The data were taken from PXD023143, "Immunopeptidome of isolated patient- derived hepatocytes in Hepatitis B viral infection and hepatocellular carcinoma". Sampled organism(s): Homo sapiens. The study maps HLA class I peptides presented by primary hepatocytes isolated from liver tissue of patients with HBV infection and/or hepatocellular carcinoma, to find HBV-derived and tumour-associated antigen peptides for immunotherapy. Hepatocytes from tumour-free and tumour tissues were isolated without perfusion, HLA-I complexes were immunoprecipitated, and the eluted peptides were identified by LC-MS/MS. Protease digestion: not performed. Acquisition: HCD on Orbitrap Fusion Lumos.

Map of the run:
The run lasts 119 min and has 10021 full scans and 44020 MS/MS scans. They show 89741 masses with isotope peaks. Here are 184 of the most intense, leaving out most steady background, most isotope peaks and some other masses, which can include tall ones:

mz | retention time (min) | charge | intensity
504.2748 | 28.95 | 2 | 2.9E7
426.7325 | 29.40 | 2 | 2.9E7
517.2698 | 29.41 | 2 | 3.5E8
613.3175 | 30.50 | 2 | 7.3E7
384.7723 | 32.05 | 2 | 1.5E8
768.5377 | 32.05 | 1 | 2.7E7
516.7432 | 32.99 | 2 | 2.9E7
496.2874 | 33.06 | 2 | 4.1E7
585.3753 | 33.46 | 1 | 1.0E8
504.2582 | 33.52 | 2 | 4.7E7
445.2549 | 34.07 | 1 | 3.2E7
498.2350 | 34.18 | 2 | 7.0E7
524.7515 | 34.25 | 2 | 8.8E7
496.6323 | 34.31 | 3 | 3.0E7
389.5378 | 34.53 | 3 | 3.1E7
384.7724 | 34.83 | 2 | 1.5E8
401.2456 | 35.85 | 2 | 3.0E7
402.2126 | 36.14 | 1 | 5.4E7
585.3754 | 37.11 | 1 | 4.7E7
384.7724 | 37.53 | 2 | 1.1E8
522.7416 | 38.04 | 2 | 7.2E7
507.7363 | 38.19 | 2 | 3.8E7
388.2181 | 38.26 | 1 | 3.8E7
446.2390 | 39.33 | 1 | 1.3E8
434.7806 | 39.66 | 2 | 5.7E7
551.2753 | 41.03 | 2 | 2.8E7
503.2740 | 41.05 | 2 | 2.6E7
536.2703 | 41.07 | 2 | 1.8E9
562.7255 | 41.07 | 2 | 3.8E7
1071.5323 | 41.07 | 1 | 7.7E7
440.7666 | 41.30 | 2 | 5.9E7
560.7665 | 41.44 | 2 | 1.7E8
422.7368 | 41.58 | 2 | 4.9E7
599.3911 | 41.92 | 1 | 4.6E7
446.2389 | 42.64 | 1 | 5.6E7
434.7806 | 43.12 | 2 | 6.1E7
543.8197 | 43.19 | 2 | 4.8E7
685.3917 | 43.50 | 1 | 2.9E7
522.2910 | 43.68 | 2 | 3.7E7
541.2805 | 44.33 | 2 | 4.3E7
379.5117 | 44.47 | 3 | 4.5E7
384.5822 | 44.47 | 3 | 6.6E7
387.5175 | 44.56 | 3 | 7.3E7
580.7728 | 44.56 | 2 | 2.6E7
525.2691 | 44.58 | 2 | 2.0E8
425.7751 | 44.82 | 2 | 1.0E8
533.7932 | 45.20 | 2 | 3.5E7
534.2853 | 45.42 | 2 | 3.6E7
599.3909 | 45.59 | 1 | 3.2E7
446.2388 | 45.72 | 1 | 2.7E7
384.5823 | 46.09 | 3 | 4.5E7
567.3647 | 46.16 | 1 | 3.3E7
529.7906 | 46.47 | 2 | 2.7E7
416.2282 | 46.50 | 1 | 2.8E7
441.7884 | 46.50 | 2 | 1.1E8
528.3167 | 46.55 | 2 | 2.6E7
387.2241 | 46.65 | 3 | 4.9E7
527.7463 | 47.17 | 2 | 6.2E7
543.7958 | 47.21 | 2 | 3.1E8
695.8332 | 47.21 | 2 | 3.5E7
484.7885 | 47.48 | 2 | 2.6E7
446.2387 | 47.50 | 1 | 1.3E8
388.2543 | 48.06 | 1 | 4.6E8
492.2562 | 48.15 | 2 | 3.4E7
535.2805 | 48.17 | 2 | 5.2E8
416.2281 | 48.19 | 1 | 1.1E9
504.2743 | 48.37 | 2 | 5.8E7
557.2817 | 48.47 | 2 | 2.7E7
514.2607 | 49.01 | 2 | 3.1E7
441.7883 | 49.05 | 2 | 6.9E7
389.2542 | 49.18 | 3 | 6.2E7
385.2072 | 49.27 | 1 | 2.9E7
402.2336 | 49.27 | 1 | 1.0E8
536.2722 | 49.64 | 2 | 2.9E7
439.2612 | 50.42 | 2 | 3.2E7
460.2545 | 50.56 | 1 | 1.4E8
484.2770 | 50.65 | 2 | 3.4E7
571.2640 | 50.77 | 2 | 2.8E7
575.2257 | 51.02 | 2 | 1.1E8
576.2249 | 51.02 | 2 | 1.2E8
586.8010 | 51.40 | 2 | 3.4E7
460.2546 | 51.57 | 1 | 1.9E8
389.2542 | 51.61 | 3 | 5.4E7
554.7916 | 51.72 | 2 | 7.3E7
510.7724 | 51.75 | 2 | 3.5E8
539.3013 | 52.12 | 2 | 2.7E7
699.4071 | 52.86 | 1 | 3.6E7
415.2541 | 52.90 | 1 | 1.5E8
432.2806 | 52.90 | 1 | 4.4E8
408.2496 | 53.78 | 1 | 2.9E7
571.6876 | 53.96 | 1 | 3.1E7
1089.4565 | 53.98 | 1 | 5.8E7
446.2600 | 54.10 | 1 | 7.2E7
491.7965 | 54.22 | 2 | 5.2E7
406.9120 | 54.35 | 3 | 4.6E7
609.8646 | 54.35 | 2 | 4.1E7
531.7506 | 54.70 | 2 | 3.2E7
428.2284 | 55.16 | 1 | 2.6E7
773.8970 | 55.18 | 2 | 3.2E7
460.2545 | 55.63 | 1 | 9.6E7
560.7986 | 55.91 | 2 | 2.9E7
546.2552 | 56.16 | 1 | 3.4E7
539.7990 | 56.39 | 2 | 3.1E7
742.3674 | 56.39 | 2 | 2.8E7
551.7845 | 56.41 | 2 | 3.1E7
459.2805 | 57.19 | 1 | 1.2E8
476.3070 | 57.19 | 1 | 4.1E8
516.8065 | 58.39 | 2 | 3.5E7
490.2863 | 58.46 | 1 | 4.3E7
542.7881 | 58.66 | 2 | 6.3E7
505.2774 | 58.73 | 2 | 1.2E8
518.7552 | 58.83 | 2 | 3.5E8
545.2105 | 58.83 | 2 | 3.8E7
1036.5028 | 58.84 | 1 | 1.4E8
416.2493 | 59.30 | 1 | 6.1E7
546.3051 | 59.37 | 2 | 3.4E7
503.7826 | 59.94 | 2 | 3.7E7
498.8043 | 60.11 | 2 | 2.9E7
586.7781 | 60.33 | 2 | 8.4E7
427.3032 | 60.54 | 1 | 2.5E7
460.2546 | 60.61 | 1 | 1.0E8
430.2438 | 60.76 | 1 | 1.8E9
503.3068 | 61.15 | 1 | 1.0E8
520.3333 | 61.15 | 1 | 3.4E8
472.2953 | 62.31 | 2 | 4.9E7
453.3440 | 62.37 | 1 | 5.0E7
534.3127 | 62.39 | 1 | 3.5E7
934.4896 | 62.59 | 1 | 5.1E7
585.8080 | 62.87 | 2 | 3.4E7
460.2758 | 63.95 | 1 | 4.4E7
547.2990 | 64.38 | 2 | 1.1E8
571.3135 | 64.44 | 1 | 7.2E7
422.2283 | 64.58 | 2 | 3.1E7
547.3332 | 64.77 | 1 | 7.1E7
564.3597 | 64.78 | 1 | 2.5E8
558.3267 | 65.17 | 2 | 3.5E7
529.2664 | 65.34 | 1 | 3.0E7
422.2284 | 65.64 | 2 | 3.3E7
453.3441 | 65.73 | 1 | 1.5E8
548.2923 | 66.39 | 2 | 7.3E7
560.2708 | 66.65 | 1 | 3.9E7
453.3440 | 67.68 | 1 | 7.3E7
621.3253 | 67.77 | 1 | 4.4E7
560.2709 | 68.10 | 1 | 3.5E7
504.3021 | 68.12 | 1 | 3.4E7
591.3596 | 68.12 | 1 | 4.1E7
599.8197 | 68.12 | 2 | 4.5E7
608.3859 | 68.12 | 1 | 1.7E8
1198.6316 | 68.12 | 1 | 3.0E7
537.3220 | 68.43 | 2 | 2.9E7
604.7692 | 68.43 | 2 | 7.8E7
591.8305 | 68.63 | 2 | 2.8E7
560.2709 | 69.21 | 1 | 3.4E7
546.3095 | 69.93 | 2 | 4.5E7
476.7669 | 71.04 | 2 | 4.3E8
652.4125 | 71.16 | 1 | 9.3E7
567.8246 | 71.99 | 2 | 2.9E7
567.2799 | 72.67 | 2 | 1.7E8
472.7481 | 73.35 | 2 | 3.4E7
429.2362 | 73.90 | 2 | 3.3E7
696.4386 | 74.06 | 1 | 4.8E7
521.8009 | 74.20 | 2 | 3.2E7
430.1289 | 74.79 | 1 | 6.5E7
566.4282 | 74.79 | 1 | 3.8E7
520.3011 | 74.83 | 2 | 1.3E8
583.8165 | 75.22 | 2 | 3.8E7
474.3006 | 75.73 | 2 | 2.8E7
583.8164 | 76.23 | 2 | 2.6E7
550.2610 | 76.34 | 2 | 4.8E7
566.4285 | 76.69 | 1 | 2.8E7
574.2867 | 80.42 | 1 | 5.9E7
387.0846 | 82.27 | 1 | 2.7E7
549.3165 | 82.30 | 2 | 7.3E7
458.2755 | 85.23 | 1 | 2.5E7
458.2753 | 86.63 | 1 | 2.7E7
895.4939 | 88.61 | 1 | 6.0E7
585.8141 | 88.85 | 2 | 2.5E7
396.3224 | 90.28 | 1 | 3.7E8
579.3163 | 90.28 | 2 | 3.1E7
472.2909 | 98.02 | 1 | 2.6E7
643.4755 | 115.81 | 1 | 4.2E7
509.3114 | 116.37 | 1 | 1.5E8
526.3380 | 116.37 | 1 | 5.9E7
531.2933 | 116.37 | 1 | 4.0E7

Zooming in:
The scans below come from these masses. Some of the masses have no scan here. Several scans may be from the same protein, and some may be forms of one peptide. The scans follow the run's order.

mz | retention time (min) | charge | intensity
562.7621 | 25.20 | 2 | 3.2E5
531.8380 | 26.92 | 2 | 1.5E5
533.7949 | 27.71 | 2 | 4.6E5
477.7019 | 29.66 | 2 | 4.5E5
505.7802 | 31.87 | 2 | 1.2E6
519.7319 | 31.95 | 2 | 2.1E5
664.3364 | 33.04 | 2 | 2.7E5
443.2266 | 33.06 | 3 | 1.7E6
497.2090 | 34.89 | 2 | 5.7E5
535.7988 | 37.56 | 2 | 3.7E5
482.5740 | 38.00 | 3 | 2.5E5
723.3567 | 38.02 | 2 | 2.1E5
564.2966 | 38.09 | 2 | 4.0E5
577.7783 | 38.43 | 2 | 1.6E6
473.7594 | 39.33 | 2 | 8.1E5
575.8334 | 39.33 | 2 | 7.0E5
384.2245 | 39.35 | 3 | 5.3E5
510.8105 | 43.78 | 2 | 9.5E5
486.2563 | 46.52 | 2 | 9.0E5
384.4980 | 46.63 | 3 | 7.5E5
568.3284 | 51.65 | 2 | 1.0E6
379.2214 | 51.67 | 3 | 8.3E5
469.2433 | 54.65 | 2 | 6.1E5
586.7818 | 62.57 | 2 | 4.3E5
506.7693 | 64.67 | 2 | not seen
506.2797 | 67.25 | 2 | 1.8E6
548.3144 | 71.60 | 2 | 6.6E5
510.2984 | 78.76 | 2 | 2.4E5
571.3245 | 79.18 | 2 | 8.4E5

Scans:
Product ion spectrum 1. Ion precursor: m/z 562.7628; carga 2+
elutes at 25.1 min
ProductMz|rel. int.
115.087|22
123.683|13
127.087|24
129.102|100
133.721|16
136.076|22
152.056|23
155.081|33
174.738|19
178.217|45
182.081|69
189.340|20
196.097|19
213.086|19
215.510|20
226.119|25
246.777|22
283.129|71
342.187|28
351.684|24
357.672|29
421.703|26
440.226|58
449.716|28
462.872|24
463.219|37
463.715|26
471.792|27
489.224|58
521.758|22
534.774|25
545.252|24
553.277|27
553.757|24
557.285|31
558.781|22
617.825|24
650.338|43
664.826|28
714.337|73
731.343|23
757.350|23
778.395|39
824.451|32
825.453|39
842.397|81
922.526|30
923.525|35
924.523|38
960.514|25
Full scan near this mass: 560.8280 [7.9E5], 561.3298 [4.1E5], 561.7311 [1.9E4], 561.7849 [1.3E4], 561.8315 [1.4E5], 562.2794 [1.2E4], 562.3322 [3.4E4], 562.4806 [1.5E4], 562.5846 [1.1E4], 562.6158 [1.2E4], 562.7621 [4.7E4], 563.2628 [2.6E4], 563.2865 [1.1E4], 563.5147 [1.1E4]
Annotation: y1 (182.081), y2 (283.129), b3 (342.187), b4 (489.224), b6 (714.337), b6++ (357.672), b7 (842.397), b7++ (421.703), b6-CH4SO (650.338), b7-CH4SO (778.395), b8-H2O++ (463.219), b8-NH3++ (463.715), precursor-H2O++ (553.757), imm(Y) (136.076)
First choice: GQRM[Oxidation]PQQTY
Posterior probability: 0.85

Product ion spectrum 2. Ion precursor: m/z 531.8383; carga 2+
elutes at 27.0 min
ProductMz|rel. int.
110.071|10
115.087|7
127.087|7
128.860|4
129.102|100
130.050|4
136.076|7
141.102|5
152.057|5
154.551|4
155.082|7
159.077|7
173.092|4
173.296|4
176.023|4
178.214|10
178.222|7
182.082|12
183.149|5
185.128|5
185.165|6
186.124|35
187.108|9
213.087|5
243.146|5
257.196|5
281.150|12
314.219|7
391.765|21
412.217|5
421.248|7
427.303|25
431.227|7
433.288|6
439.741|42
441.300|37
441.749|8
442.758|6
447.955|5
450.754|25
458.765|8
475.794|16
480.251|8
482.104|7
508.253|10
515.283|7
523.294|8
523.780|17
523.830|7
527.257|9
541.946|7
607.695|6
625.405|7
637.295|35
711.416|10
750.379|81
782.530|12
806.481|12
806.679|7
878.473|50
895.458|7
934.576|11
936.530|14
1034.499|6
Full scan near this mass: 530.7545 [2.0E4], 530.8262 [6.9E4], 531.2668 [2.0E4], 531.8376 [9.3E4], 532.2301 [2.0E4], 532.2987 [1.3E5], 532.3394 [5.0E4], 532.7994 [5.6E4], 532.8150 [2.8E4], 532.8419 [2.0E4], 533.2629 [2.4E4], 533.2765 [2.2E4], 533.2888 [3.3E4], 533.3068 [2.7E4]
Annotation: y1 (182.082), y2 (281.150), y7 (806.481), y8 (934.576), b2 (257.196), b7 (782.530), b7++ (391.765), b8++ (441.300), imm(Y) (136.076)
First choice: KKLANKVVY
Posterior probability: 0.55

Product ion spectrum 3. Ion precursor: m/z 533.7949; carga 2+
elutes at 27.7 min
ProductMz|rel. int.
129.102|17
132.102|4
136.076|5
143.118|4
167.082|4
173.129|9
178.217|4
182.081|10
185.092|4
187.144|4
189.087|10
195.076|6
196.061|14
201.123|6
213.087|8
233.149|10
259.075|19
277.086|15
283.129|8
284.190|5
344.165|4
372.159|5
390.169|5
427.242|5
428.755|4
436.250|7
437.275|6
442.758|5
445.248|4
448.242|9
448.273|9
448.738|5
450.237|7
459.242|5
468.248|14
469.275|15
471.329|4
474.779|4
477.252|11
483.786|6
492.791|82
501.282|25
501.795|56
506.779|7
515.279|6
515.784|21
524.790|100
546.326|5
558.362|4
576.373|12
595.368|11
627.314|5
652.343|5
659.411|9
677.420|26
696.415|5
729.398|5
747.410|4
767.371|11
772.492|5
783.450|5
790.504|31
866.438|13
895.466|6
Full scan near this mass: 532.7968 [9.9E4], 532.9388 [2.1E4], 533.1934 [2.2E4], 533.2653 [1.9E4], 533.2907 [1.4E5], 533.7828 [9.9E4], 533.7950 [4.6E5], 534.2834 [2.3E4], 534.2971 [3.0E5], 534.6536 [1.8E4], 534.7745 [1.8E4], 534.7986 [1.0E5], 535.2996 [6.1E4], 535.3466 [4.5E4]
Annotation: y1 (132.102), y2 (233.149), y4 (448.273), y5 (576.373), y6 (677.420), y7 (790.504), y8++ (469.275), b2 (277.086), b3 (390.169), b6 (747.410), b8++ (468.248), y5-H2O (558.362), y6-H2O (659.411), y7-H2O (772.492), y8-CH4SO++ (437.275), b2-CH4SO (213.087), b2-H2O (259.075), b3-H2O (372.159), b6-H2O (729.398), b8-H2O++ (459.242), precursor-CH4SO++ (501.795), precursor-H2O++ (524.790), LTKK internal (471.329)
First choice: EM[Oxidation]LTKKSTL
Posterior probability: 0.99

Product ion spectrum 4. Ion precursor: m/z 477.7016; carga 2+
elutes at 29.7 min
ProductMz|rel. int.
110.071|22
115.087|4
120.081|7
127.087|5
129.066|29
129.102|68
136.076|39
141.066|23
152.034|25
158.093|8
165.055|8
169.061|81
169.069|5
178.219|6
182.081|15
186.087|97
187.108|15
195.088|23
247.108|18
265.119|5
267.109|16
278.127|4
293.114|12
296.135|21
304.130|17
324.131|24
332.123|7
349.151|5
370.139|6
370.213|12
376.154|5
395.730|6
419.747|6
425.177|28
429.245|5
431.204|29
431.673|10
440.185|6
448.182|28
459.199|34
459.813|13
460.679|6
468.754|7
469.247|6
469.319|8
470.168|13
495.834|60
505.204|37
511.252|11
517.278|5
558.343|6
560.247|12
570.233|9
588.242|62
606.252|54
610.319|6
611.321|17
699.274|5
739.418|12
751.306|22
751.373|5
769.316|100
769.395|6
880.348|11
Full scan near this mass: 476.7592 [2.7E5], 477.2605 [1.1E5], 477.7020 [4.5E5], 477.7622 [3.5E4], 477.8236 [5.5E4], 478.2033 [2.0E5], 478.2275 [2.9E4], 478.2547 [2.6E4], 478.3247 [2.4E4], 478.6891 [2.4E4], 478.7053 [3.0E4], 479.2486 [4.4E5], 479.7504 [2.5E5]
Annotation: y1 (182.081), y3 (448.182), y4 (505.204), y5 (606.252), y6 (769.316), b2 (186.087), b3 (349.151), y2-H2O (293.114), y5-H2O (588.242), y6-H2O (751.306), y6-H2O++ (376.154), y7-NH3 (880.348), y7-H2O++ (440.185), b2-NH3 (169.061), b3-NH3 (332.123), a2 (158.093), GH internal (195.088), YT-H2O internal (247.108), YT internal (265.119), HE internal (267.109), TGH-H2O internal (278.127), TGH internal (296.135), GHE internal (324.131), TGHE internal (425.177), YTGH internal (459.199), imm(H) (110.071), imm(Y) (136.076)
First choice: GQYTGHEY
Posterior probability: 0.95

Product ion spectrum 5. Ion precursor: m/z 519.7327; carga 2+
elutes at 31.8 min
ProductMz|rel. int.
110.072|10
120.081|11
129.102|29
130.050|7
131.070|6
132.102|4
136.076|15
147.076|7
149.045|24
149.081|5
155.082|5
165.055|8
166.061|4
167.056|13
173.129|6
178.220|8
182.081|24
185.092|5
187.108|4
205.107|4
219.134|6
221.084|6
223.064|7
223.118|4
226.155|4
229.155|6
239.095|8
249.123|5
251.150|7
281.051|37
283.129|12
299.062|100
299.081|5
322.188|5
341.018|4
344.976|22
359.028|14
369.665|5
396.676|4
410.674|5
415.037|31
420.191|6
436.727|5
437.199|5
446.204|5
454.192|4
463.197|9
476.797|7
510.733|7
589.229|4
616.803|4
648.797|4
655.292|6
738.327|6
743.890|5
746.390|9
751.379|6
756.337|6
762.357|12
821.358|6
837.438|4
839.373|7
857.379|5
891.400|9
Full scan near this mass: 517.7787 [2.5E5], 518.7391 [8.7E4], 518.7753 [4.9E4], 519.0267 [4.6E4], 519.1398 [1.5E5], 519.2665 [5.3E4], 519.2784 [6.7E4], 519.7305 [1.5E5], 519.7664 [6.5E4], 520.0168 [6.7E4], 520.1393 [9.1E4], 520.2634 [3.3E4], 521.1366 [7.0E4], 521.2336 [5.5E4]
Annotation: y1 (182.081), y2 (283.129), b2 (251.150), b3 (322.188), b6 (655.292), b7 (756.337), b8 (857.379), b7-H2O (738.327), b7-H2O++ (369.665), b8-H2O (839.373), b8-H2O++ (420.191), precursor-H2O++ (510.733), imm(H) (110.072), imm(Y) (136.076)
First choice: IHAGM[Oxidation]ETTY
Posterior probability: 0.98

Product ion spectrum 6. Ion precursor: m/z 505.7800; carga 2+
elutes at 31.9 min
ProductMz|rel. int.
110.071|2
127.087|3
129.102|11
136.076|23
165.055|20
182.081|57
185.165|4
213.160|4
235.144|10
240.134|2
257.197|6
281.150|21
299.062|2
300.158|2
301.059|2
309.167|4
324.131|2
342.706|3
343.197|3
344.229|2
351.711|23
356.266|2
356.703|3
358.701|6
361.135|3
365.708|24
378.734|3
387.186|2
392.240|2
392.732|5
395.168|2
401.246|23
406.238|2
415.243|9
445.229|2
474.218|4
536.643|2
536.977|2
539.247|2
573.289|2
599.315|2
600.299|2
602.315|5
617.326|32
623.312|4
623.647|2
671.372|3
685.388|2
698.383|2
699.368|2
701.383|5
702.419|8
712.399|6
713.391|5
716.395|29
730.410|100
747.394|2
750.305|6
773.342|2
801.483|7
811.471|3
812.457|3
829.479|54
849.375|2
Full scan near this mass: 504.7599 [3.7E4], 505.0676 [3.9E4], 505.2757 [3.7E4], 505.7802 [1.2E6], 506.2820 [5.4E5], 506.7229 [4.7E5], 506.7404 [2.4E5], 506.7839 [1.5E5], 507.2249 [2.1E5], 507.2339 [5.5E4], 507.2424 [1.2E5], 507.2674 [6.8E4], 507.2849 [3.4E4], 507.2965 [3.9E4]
Annotation: y1 (182.081), y2 (281.150), b2 (257.197), b3 (344.229), b6 (617.326), b6++ (309.167), b7 (730.410), b7++ (365.708), b8 (829.479), b8++ (415.243), b6-H2O (599.315), b6-NH3 (600.299), b6-H2O++ (300.158), b7-H2O (712.399), b7-H2O++ (356.703), b8-H2O (811.471), b8-NH3 (812.457), b8-H2O++ (406.238), a7 (702.419), a8 (801.483), IV-CO internal (185.165), IV internal (213.160), SSGE internal (361.135), SGEI internal (387.186), imm(Y) (136.076)
First choice: KKSSGEIVY
Posterior probability: 0.99

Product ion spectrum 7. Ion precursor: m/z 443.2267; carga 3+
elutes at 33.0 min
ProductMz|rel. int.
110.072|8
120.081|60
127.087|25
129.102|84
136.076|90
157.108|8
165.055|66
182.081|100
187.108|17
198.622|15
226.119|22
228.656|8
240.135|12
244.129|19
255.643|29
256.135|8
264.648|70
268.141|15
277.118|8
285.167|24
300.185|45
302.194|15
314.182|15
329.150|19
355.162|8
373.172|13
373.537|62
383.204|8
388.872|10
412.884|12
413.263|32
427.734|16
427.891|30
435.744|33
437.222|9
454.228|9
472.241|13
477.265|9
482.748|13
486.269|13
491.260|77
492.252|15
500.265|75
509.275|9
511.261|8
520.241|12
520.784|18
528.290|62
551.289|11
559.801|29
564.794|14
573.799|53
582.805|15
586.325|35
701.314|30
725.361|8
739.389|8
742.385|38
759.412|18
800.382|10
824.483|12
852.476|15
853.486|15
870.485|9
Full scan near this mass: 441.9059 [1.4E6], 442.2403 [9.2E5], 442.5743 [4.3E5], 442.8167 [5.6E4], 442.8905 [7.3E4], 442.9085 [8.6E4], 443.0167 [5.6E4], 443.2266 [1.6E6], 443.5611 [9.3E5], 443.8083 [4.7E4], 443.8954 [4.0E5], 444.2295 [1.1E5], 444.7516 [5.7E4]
Annotation: y1 (182.081), y2 (329.150), y5 (701.314), y6 (800.382), b2 (285.167), b3 (413.263), b4 (528.290), b4++ (264.648), b5++ (314.182), b6 (742.385), b7 (870.485), b7++ (435.744), b8++ (500.265), b9++ (573.799), b2-NH3 (268.141), b3-NH3++ (198.622), b4-NH3 (511.261), b4-H2O++ (255.643), b4-NH3++ (256.135), b6-NH3 (725.361), b7-H2O (852.476), b8-H2O++ (491.260), b9-H2O++ (564.794), precursor-H2O+++ (437.222), KD internal (244.129), EF internal (277.118), DKE-H2O internal (355.162), DKE internal (373.172), VDKE internal (472.241), DKEF internal (520.241), imm(F) (120.081), imm(Y) (136.076), b7-H2O M+1 (853.486)
First choice: RQKDVDKEFY
Posterior probability: 0.99

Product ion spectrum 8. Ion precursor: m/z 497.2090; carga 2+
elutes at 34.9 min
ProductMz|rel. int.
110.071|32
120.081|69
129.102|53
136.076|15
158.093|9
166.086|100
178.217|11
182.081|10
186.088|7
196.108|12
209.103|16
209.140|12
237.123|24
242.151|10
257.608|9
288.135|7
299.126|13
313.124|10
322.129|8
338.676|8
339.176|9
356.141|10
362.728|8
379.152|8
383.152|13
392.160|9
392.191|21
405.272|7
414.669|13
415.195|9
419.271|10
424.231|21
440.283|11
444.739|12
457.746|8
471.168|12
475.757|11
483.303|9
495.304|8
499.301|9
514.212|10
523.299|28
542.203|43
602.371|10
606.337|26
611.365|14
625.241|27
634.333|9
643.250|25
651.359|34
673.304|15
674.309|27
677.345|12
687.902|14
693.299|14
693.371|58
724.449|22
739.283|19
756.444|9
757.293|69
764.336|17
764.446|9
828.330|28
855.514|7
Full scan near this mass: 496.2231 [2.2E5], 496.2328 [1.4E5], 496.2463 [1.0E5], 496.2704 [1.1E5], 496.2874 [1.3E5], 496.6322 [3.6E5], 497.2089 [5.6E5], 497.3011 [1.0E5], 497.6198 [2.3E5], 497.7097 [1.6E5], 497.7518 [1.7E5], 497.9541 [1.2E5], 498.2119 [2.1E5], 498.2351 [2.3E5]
Annotation: y1 (166.086), y2 (237.123), b2 (209.103), b3 (356.141), b4 (471.168), b5 (542.203), b6 (643.250), b6++ (322.129), b7 (757.293), b7++ (379.152), b8 (828.330), b8++ (414.669), b6-H2O (625.241), b6-H2O++ (313.124), b7-CH4SO (693.299), b7-H2O (739.283), b8-CH4SO (764.336), a5 (514.212), NA-CO internal (158.093), NA internal (186.088), imm(H) (110.071), imm(F) (120.081)
First choice: AHM[Oxidation]DATNAF
Posterior probability: 0.99

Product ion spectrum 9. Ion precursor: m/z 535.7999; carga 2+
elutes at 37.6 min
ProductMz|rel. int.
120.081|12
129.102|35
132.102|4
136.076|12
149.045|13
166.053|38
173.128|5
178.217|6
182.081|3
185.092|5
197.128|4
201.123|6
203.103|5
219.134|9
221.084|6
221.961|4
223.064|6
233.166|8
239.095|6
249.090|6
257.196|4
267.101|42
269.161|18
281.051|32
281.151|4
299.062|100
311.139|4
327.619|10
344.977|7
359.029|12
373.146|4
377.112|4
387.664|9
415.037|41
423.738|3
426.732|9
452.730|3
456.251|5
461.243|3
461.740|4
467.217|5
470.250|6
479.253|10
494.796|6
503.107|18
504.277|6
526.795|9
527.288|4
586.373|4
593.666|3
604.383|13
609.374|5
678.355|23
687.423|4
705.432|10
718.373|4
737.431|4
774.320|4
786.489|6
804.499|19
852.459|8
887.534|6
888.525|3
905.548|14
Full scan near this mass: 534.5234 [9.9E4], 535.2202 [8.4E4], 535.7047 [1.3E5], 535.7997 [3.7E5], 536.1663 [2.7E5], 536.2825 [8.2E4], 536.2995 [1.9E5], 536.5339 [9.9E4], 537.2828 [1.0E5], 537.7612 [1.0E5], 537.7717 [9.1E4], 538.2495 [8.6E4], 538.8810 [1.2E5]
Annotation: y1 (166.053), y2 (267.101), y4 (467.217), b2 (257.196), b5 (604.383), b6 (705.432), b7 (804.499), b8 (905.548), y2-CH4SO (203.103), y2-H2O (249.090), b5-H2O (586.373), b6-H2O (687.423), b7-H2O (786.489), b8-H2O (887.534), b8-NH3 (888.525), precursor-H2O++ (526.795), precursor-NH3++ (527.288), imm(F) (120.081)
First choice: KKFTVTVTM[Oxidation]
Posterior probability: 0.99

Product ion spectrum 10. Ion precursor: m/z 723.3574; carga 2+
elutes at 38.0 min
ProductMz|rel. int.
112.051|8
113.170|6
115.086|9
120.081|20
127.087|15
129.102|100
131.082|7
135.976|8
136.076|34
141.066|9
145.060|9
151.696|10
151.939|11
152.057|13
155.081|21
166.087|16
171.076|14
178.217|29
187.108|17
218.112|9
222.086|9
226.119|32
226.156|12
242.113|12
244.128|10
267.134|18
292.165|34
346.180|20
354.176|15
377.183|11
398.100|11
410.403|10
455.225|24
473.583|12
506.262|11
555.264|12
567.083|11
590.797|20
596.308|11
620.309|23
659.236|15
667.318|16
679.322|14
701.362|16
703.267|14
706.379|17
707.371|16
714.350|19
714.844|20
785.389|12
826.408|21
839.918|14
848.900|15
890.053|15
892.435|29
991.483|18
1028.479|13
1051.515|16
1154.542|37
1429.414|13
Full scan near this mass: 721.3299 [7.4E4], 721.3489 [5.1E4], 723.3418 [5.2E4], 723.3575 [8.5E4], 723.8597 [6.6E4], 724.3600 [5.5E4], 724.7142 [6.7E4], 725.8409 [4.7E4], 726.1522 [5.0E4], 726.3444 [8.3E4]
Annotation: y1 (166.087), y2 (267.134), y5 (620.309), y8 (991.483), y9 (1154.542), b2 (292.165), b3 (455.225), b6 (826.408), b8 (1051.515), y3-H2O (377.183), precursor-H2O++ (714.350), precursor-NH3++ (714.844), QPQ internal (354.176), imm(F) (120.081), imm(Y) (136.076)
First choice: YKYKDQPQQTF
Posterior probability: 0.99

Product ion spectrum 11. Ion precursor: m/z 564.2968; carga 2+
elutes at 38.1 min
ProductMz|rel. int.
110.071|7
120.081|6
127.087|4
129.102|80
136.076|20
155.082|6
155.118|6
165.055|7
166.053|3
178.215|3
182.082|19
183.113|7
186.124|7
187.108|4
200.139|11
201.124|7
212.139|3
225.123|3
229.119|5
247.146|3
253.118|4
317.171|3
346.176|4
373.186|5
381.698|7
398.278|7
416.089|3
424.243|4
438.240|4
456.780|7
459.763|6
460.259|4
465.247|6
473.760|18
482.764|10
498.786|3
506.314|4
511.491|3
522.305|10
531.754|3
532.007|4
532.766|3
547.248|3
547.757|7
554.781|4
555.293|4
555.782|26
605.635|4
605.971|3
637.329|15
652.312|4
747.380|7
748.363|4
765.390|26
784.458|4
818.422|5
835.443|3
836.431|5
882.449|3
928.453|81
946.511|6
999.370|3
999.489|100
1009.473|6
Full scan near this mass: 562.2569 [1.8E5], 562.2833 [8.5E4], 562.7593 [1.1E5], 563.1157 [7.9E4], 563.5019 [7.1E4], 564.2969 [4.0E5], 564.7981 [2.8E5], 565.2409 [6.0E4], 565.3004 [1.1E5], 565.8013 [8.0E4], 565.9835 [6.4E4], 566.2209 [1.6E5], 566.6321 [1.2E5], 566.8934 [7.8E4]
Annotation: y1 (182.082), y2 (253.118), y4 (522.305), y5 (637.329), y6 (765.390), y7 (928.453), y8 (999.489), b2 (200.139), b6++ (381.698), b7++ (438.240), b8 (946.511), b8++ (473.760), y6-H2O (747.380), y6-NH3 (748.363), b2-NH3 (183.113), b3-NH3 (346.176), b6-NH3++ (373.186), b8-NH3++ (465.247), precursor-H2O++ (555.293), precursor-NH3++ (555.782), imm(Y) (136.076)
First choice: KAYQDRLAY
Posterior probability: 0.99

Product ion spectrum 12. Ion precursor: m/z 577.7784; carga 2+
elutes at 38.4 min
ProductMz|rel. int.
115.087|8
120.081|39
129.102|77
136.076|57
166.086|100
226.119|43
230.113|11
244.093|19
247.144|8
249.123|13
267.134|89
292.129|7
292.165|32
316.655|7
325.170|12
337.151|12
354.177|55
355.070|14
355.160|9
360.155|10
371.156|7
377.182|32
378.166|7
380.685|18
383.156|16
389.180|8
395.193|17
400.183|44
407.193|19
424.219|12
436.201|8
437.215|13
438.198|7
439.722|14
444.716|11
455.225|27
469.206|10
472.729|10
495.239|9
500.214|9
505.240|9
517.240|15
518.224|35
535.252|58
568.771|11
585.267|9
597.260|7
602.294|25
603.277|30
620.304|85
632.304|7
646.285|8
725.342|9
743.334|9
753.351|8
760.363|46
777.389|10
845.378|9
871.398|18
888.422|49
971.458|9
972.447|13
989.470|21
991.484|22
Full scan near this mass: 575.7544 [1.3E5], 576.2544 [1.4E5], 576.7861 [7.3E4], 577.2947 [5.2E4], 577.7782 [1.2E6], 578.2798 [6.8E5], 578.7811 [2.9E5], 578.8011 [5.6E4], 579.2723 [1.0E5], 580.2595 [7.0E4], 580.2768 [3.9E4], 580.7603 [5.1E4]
Against scan 10, this peptide measures about 291.16 Da lighter. The peaks in common include that scan's b2, y1, y2, y5 and y8. Shifted by that mass: scan 10's b6 to 535.252 (b4 here), b8 to 760.363 (b6 here).
Annotation: y1 (166.086), y2 (267.134), y3 (395.193), y5 (620.304), y8 (991.484), b2 (292.165), b3 (407.193), b4 (535.252), b5 (632.304), b5++ (316.655), b6 (760.363), b6++ (380.685), b7 (888.422), b7++ (444.716), b8 (989.470), b8++ (495.239), y2-H2O (249.123), y3-H2O (377.182), y3-NH3 (378.166), y4-H2O (505.240), y5-H2O (602.294), y5-NH3 (603.277), y7-H2O (845.378), b3-H2O (389.180), b4-H2O (517.240), b4-NH3 (518.224), b6-NH3 (743.334), b7-NH3 (871.398), b7-NH3++ (436.201), b8-H2O (971.458), b8-NH3 (972.447), precursor-H2O++ (568.771), QP internal (226.119), QT internal (230.113), DQ internal (244.093), QPQ internal (354.177), PQQT internal (455.225), DQPQ internal (469.206), imm(F) (120.081), imm(Y) (136.076)
First choice: YKDQPQQTF
Posterior probability: 0.99

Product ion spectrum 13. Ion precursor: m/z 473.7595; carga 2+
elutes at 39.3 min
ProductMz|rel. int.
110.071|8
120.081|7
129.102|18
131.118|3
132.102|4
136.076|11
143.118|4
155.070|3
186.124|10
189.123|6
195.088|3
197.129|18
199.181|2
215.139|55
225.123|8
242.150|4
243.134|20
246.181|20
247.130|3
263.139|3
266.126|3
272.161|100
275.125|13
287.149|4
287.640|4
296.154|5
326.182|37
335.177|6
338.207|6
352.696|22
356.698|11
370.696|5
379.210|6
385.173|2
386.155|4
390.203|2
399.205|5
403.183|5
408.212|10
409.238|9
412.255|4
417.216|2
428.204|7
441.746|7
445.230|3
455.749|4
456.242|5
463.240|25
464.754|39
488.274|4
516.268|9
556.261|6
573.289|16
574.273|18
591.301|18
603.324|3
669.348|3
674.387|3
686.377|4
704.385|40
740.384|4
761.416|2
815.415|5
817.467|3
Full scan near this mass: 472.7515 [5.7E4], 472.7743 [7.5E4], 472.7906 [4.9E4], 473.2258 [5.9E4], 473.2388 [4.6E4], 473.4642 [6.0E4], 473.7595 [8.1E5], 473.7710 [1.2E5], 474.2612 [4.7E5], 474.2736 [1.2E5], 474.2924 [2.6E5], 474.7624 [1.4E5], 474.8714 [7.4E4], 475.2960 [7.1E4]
Annotation: y1 (132.102), y2 (189.123), y3 (326.182), y4 (463.240), y5 (591.301), y5++ (296.154), y6 (704.385), y6++ (352.696), y7 (817.467), y7++ (409.238), b2 (243.134), b7 (815.415), b7++ (408.212), y4-H2O (445.230), y5-NH3 (574.273), y5-NH3++ (287.640), b2-H2O (225.123), b3-H2O (338.207), b5-H2O (603.324), b6-H2O (740.384), b6-H2O++ (370.696), b7-H2O++ (399.205), a2 (215.139), precursor-H2O++ (464.754), HG internal (195.088), LQ internal (242.150), HH-CO internal (247.130), QH internal (266.126), HH internal (275.125), LQH internal (379.210), QHH internal (403.183), LQHH internal (516.268), imm(H) (110.071)
First choice: ELLQHHGL
Posterior probability: 0.99

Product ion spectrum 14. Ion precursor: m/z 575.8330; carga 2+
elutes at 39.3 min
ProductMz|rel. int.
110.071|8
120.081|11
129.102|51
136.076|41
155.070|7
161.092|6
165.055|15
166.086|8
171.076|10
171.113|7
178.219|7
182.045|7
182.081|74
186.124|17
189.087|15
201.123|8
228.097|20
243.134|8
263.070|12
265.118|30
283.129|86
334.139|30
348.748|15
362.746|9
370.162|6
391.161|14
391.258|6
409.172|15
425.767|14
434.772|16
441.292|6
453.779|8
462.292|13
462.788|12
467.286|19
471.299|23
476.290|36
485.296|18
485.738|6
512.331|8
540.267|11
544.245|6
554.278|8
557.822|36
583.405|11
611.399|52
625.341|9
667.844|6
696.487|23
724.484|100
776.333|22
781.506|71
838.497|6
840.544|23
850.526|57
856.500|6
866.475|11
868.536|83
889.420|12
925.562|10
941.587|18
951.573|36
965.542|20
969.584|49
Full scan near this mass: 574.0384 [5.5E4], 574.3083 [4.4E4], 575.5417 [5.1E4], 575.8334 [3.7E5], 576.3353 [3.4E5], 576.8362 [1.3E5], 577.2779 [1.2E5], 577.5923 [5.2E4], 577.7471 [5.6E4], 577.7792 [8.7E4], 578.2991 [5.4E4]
Annotation: y1 (182.081), y2 (283.129), y3 (370.162), y5 (540.267), y8 (866.475), y9 (965.542), b2 (186.124), b4 (441.292), b5 (512.331), b6 (611.399), b7 (724.484), b7++ (362.746), b8 (781.506), b8++ (391.258), b9 (868.536), b9++ (434.772), b10 (969.584), b10++ (485.296), y2-H2O (265.118), y4-H2O (409.172), b9-H2O (850.526), b9-H2O++ (425.767), b10-H2O (951.573), b10-H2O++ (476.290), a6 (583.405), a7 (696.487), a9 (840.544), a10 (941.587), ST-CO internal (161.092), ST-H2O internal (171.076), AV internal (171.113), ST internal (189.087), imm(Y) (136.076)
First choice: GKVRAVIGSTY
Posterior probability: 0.99

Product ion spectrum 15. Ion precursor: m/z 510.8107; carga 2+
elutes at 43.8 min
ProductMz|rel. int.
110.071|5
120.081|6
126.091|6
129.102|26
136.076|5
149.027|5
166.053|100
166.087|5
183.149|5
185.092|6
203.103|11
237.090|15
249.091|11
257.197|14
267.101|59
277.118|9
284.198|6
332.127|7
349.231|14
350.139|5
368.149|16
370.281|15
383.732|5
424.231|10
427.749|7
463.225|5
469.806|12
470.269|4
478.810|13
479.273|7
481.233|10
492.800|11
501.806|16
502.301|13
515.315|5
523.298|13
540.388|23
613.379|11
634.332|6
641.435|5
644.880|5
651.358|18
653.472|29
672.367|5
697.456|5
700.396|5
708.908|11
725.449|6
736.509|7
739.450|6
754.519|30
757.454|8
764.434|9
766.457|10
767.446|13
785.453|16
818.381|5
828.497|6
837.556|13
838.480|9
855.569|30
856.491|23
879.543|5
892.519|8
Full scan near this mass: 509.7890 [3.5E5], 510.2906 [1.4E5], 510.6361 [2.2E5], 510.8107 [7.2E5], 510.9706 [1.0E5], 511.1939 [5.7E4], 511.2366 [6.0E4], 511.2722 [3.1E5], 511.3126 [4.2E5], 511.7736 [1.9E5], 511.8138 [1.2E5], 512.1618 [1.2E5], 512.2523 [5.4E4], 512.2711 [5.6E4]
Annotation: y1 (166.053), y2 (267.101), y3 (368.149), y4 (481.233), y8 (892.519), b2 (257.197), b3 (370.281), b5 (540.388), b6 (653.472), b7 (754.519), b8 (855.569), y2-CH4SO (203.103), y2-H2O (249.091), y3-H2O (350.139), y4-H2O (463.225), b7-H2O (736.509), b8-H2O (837.556), precursor-CH4SO++ (478.810), precursor-H2O++ (501.806), precursor-NH3++ (502.301), IGL internal (284.198)
First choice: KKIGLLTTM[Oxidation]
Posterior probability: 0.99

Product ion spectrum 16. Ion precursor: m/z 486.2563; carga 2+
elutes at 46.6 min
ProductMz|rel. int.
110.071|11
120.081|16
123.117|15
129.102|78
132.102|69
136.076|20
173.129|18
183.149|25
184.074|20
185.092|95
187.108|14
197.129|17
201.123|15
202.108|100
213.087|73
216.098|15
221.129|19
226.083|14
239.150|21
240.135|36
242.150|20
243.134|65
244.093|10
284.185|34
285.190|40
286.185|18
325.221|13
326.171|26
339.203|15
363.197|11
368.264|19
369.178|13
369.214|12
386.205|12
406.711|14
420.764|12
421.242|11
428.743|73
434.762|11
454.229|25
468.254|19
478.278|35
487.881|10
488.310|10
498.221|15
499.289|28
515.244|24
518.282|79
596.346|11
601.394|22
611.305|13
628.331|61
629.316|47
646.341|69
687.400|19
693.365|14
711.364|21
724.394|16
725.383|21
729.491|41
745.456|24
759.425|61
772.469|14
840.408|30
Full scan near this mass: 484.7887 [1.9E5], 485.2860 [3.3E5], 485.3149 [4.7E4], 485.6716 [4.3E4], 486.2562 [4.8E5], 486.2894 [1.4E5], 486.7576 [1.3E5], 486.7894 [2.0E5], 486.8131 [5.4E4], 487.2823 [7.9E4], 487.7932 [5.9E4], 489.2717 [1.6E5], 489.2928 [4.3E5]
Annotation: y1 (132.102), y4 (518.282), y5 (646.341), y6 (759.425), y7++ (428.743), b2 (213.087), b3 (326.171), b4 (454.229), b6 (711.364), b7 (840.408), y2-H2O (243.134), y5-H2O (628.331), y5-NH3 (629.316), a2 (185.092), LQ internal (242.150), PLQ internal (339.203), QKE internal (386.205), LQKE internal (499.289), QKEE internal (515.244), PLQKEE internal (725.383)
First choice: DPLQKEEL
Posterior probability: 0.95

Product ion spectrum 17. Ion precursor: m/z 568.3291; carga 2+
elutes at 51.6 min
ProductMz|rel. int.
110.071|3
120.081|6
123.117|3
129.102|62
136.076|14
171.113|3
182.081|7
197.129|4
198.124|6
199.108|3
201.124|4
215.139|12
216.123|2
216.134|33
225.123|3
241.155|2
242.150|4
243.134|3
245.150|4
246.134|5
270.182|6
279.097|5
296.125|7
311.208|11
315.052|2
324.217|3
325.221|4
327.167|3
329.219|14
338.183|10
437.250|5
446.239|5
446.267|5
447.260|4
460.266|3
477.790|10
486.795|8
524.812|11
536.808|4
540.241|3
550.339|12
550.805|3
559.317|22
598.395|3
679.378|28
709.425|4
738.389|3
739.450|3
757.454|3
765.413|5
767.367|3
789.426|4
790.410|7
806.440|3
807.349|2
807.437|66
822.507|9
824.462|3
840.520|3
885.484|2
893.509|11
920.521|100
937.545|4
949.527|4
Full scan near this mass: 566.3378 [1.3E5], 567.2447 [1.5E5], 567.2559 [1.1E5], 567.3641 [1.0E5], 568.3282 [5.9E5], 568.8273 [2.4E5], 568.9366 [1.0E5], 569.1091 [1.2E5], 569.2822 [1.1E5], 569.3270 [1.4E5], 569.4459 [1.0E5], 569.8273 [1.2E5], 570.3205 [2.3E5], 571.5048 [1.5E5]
Annotation: y1 (182.081), y2 (338.183), y3 (437.250), y4 (550.339), y5 (679.378), y6 (807.437), y7 (920.521), y8++ (524.812), b2 (216.134), b3 (329.219), b8++ (477.790), y6-H2O (789.426), y6-NH3 (790.410), b2-H2O (198.124), b2-NH3 (199.108), b3-H2O (311.208), b8-NH3 (937.545), precursor-H2O++ (559.317), EL-CO internal (215.139), EL-H2O internal (225.123), LQ internal (242.150), EL internal (243.134), imm(Y) (136.076)
First choice: SKLQELVRY
Posterior probability: 0.99

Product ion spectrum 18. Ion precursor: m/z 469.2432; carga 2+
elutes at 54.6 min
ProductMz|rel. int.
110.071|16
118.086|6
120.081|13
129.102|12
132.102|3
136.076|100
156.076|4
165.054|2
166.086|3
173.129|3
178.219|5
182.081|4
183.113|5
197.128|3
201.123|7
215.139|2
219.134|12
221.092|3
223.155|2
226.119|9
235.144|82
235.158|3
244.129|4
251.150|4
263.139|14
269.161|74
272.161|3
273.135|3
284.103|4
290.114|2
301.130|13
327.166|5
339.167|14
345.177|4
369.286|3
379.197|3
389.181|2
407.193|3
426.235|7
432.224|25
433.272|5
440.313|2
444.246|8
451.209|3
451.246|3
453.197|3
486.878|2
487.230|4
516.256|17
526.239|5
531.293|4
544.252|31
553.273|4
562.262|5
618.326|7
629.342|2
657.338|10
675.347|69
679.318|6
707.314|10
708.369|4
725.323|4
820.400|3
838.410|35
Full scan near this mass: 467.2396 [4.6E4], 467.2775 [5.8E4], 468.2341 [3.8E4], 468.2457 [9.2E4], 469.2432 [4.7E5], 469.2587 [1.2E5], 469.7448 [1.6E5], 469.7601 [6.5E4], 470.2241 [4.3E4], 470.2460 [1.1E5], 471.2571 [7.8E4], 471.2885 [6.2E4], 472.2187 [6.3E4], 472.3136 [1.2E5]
Annotation: y1 (132.102), y2 (269.161), y3 (432.224), y4 (531.293), y5 (618.326), y6 (675.347), y7 (838.410), b2 (263.139), b4 (407.193), y2-H2O (251.150), y6-H2O (657.338), y7-H2O (820.400), b4-H2O (389.181), a2 (235.144), a4 (379.197), YG internal (221.092), GSV-H2O internal (226.119), GSV internal (244.129), YH-CO internal (273.135), YH internal (301.130), SVYH internal (487.230), imm(H) (110.071), imm(Y) (136.076)
First choice: VYGSVYHI
Posterior probability: 0.99

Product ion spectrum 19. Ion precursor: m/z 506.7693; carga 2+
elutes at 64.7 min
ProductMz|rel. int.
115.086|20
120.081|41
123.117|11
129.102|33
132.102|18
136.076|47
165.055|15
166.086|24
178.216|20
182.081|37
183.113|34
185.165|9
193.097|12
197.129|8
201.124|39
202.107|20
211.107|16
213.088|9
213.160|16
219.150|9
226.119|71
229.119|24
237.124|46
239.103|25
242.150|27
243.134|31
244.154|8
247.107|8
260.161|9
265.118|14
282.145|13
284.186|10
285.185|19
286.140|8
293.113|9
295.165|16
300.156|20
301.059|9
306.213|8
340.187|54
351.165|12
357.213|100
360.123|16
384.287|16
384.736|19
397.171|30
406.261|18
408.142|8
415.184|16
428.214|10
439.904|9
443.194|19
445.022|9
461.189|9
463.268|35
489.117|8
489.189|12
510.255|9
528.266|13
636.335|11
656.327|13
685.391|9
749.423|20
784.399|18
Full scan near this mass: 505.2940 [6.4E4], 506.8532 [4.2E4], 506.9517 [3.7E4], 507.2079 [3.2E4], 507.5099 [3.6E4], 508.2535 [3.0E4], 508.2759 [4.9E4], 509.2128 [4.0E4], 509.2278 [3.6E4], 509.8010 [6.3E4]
Annotation: y1 (132.102), y2 (260.161), y3 (357.213), b2 (229.119), b3 (300.156), b4 (415.184), b5 (528.266), b6 (656.327), y2-H2O (242.150), y2-NH3 (243.134), y3-NH3 (340.187), b2-H2O (211.107), b3-H2O (282.145), b4-H2O (397.171), b5-H2O (510.255), a2 (201.124), VAD internal (286.140), ADLQ internal (428.214)
First choice: EVADLQPQL
Posterior probability: 0.99

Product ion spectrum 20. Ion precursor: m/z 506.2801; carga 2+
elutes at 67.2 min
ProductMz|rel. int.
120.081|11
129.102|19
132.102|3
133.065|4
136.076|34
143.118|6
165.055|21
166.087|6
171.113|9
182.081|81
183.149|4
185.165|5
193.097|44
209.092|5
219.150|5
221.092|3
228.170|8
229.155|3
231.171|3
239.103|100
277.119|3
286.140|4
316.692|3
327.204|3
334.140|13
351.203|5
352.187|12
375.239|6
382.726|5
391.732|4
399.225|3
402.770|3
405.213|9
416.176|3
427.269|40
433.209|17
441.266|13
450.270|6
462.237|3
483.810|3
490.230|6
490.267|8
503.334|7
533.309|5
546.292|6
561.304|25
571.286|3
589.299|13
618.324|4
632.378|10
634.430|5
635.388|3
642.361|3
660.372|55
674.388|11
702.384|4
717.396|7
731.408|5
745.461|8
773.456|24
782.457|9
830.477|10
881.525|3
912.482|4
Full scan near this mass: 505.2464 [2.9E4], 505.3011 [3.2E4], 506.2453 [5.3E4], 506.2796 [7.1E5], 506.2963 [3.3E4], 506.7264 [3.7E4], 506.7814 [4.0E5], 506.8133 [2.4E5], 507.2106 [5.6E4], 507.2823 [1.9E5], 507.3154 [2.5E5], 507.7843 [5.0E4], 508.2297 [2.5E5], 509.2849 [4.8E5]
Annotation: y1 (182.081), y2 (239.103), y3 (352.187), y8 (912.482), b2 (228.170), b3 (375.239), b4 (490.267), b5 (561.304), b6 (660.372), b7 (773.456), b8 (830.477), y2-H2O (221.092), b6-H2O (642.361), a5 (533.309), a6 (632.378), a7 (745.461), AV-CO internal (143.118), AV internal (171.113), DAV internal (286.140), FDA internal (334.140), DAVI internal (399.225), FDAV internal (433.209), KFDA internal (462.237), imm(F) (120.081), imm(Y) (136.076)
First choice: VKFDAVIGY
Posterior probability: 0.99

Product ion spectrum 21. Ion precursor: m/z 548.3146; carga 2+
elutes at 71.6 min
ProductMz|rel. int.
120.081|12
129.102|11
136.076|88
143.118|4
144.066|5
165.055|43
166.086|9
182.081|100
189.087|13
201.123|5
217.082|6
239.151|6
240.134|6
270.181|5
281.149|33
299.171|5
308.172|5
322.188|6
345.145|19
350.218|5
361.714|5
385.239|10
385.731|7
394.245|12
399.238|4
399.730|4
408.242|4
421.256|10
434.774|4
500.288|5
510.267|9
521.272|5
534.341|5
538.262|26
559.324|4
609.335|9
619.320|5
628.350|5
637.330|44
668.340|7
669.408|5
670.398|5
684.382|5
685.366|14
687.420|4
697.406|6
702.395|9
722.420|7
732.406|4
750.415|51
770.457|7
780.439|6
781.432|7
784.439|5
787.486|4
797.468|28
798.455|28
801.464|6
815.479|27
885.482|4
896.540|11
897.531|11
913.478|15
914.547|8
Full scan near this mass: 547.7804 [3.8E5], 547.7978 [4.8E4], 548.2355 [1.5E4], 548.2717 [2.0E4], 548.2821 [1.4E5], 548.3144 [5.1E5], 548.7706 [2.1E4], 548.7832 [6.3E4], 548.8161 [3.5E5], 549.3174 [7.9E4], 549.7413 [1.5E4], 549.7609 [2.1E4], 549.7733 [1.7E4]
Annotation: y1 (182.081), y2 (281.149), b6 (702.395), b7 (815.479), b7++ (408.242), b8 (914.547), b2-H2O (239.151), b2-NH3 (240.134), b4-NH3 (500.288), b5-NH3 (628.350), b6-H2O (684.382), b6-NH3 (685.366), b7-H2O (797.468), b7-NH3 (798.455), b7-H2O++ (399.238), b7-NH3++ (399.730), b8-H2O (896.540), a7 (787.486), GLV internal (270.181), LQG internal (299.171), imm(F) (120.081), imm(Y) (136.076)
First choice: QKFLQGLVY
Posterior probability: 0.90

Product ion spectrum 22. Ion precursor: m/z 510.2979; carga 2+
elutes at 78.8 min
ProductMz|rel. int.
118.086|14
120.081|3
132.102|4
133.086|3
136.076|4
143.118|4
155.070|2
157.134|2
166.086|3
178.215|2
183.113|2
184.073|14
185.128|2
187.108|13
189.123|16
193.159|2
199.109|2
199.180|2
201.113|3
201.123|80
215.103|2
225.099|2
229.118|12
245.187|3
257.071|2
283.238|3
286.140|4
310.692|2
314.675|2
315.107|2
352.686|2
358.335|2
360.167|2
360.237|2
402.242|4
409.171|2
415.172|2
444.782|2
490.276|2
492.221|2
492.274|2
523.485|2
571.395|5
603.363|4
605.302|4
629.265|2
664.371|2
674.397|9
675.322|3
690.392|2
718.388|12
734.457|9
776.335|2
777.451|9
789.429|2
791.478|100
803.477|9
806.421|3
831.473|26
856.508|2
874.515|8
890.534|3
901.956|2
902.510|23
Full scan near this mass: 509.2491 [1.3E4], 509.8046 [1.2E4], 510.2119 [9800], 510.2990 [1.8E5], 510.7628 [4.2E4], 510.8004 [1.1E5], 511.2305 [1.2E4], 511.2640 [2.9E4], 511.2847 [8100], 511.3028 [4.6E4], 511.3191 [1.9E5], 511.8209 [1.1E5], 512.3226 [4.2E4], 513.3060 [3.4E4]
Annotation: y1 (118.086), y2 (189.123), y5 (571.395), y6 (734.457), y7 (791.478), b2 (229.118), b3 (286.140), b5 (605.302), b6 (718.388), b7 (831.473), b8 (902.510), a2 (201.123), a6 (690.392), a7 (803.477), a8 (874.515), LA-CO internal (157.134), LA internal (185.128), LGYR internal (490.276), imm(Y) (136.076)
First choice: DLGYRLLAV
Posterior probability: 0.99

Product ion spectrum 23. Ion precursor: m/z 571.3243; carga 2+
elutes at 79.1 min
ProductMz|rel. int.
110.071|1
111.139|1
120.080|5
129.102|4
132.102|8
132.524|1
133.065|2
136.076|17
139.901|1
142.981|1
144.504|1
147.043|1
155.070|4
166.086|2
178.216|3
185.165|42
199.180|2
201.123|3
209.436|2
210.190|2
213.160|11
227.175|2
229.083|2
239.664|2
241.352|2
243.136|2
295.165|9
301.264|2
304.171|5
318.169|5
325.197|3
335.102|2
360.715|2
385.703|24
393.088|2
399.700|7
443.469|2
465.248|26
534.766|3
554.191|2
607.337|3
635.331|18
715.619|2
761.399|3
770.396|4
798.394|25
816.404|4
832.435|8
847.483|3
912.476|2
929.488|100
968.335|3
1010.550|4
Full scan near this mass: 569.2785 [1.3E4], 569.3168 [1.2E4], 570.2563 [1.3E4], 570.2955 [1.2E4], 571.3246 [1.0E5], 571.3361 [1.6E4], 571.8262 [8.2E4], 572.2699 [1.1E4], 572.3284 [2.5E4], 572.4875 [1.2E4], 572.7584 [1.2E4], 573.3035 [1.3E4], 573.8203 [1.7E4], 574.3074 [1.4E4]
Annotation: y1 (132.102), y2 (295.165), y5 (761.399), y6 (832.435), y7 (929.488), y7++ (465.248), b2 (213.160), b7 (847.483), b8 (1010.550), a2 (185.165), PAR internal (325.197), PARYF internal (635.331), PARYFY internal (798.394), imm(F) (120.080), imm(Y) (136.076)
First choice: VLPARYFYI
Posterior probability: 0.95

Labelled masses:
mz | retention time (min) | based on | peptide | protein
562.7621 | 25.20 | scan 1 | GQRM[Oxidation]PQQTY | ZMIZ1
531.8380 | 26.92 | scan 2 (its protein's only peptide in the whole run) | KKLANKVVY (uncertain) | POLR3H, if the peptide is right (rests on one peptide)
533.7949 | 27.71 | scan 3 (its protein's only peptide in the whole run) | EM[Oxidation]LTKKSTL | SF3A3 (rests on one peptide)
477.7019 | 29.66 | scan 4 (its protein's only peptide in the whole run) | GQYTGHEY | AKNA (rests on one peptide)
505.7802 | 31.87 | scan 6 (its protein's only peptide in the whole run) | KKSSGEIVY | RPL18A (rests on one peptide)
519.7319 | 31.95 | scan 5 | IHAGM[Oxidation]ETTY | CP (or a close relative)
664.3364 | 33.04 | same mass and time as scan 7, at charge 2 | RQKDVDKEFY | CP
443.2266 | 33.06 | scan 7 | RQKDVDKEFY | CP
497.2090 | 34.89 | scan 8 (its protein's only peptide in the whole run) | AHM[Oxidation]DATNAF | FEM1A (rests on one peptide)
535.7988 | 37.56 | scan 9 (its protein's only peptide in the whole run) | KKFTVTVTM[Oxidation] | MRPL28 (rests on one peptide)
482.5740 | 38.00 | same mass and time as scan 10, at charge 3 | YKYKDQPQQTF | STAB1
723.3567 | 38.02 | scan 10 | YKYKDQPQQTF | STAB1
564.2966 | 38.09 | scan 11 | KAYQDRLAY | IQGAP1
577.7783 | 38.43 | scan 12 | YKDQPQQTF | STAB1
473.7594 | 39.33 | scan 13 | ELLQHHGL | STAB1
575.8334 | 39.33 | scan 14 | GKVRAVIGSTY | MVP
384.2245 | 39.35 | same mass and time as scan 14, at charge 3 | GKVRAVIGSTY | MVP
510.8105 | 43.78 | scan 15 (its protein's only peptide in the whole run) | KKIGLLTTM[Oxidation] | SLC39A13 (rests on one peptide)
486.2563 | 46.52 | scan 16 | DPLQKEEL | IQGAP1
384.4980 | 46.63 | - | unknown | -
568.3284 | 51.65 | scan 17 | SKLQELVRY | STAB1
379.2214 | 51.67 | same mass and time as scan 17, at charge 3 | SKLQELVRY | STAB1
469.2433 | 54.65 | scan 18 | VYGSVYHI | GLYATL1
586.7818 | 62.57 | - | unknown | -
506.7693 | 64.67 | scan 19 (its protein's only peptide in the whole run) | EVADLQPQL | UQCRC2 (rests on one peptide)
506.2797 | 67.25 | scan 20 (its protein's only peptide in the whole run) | VKFDAVIGY | HSD17B11 (rests on one peptide)
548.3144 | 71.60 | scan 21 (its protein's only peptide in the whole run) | QKFLQGLVY | EMC4 (rests on one peptide)
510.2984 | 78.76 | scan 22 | DLGYRLLAV | ZMIZ1
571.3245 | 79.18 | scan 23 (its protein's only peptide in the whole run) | VLPARYFYI | POGLUT2 (rests on one peptide)

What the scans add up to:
- Scans 1 and 22: 2 peptides of Zinc finger MIZ domain-containing protein 1 (ZMIZ1, Q9ULJ6). These scans cover residues 72-80 and 382-390 of its 1067 residues.
- Scans 5 and 7: 2 peptides of Ceruloplasmin (CP, P00450). These scans cover residues 570-579 and 1046-1054 of its 1065 residues. 1 of the peptides could also come from a close relative.
- Scans 10, 12, 13 and 17: 4 peptides of Stabilin-1 (STAB1, Q9NY15). These scans cover residues 463-473, 568-576 and 1146-1153 of its 2570 residues.
- Scans 11 and 16: 2 peptides of Ras GTPase-activating-like protein IQGAP1 (IQGAP1, P46940). These scans cover residues 364-371 and 793-801 of its 1657 residues.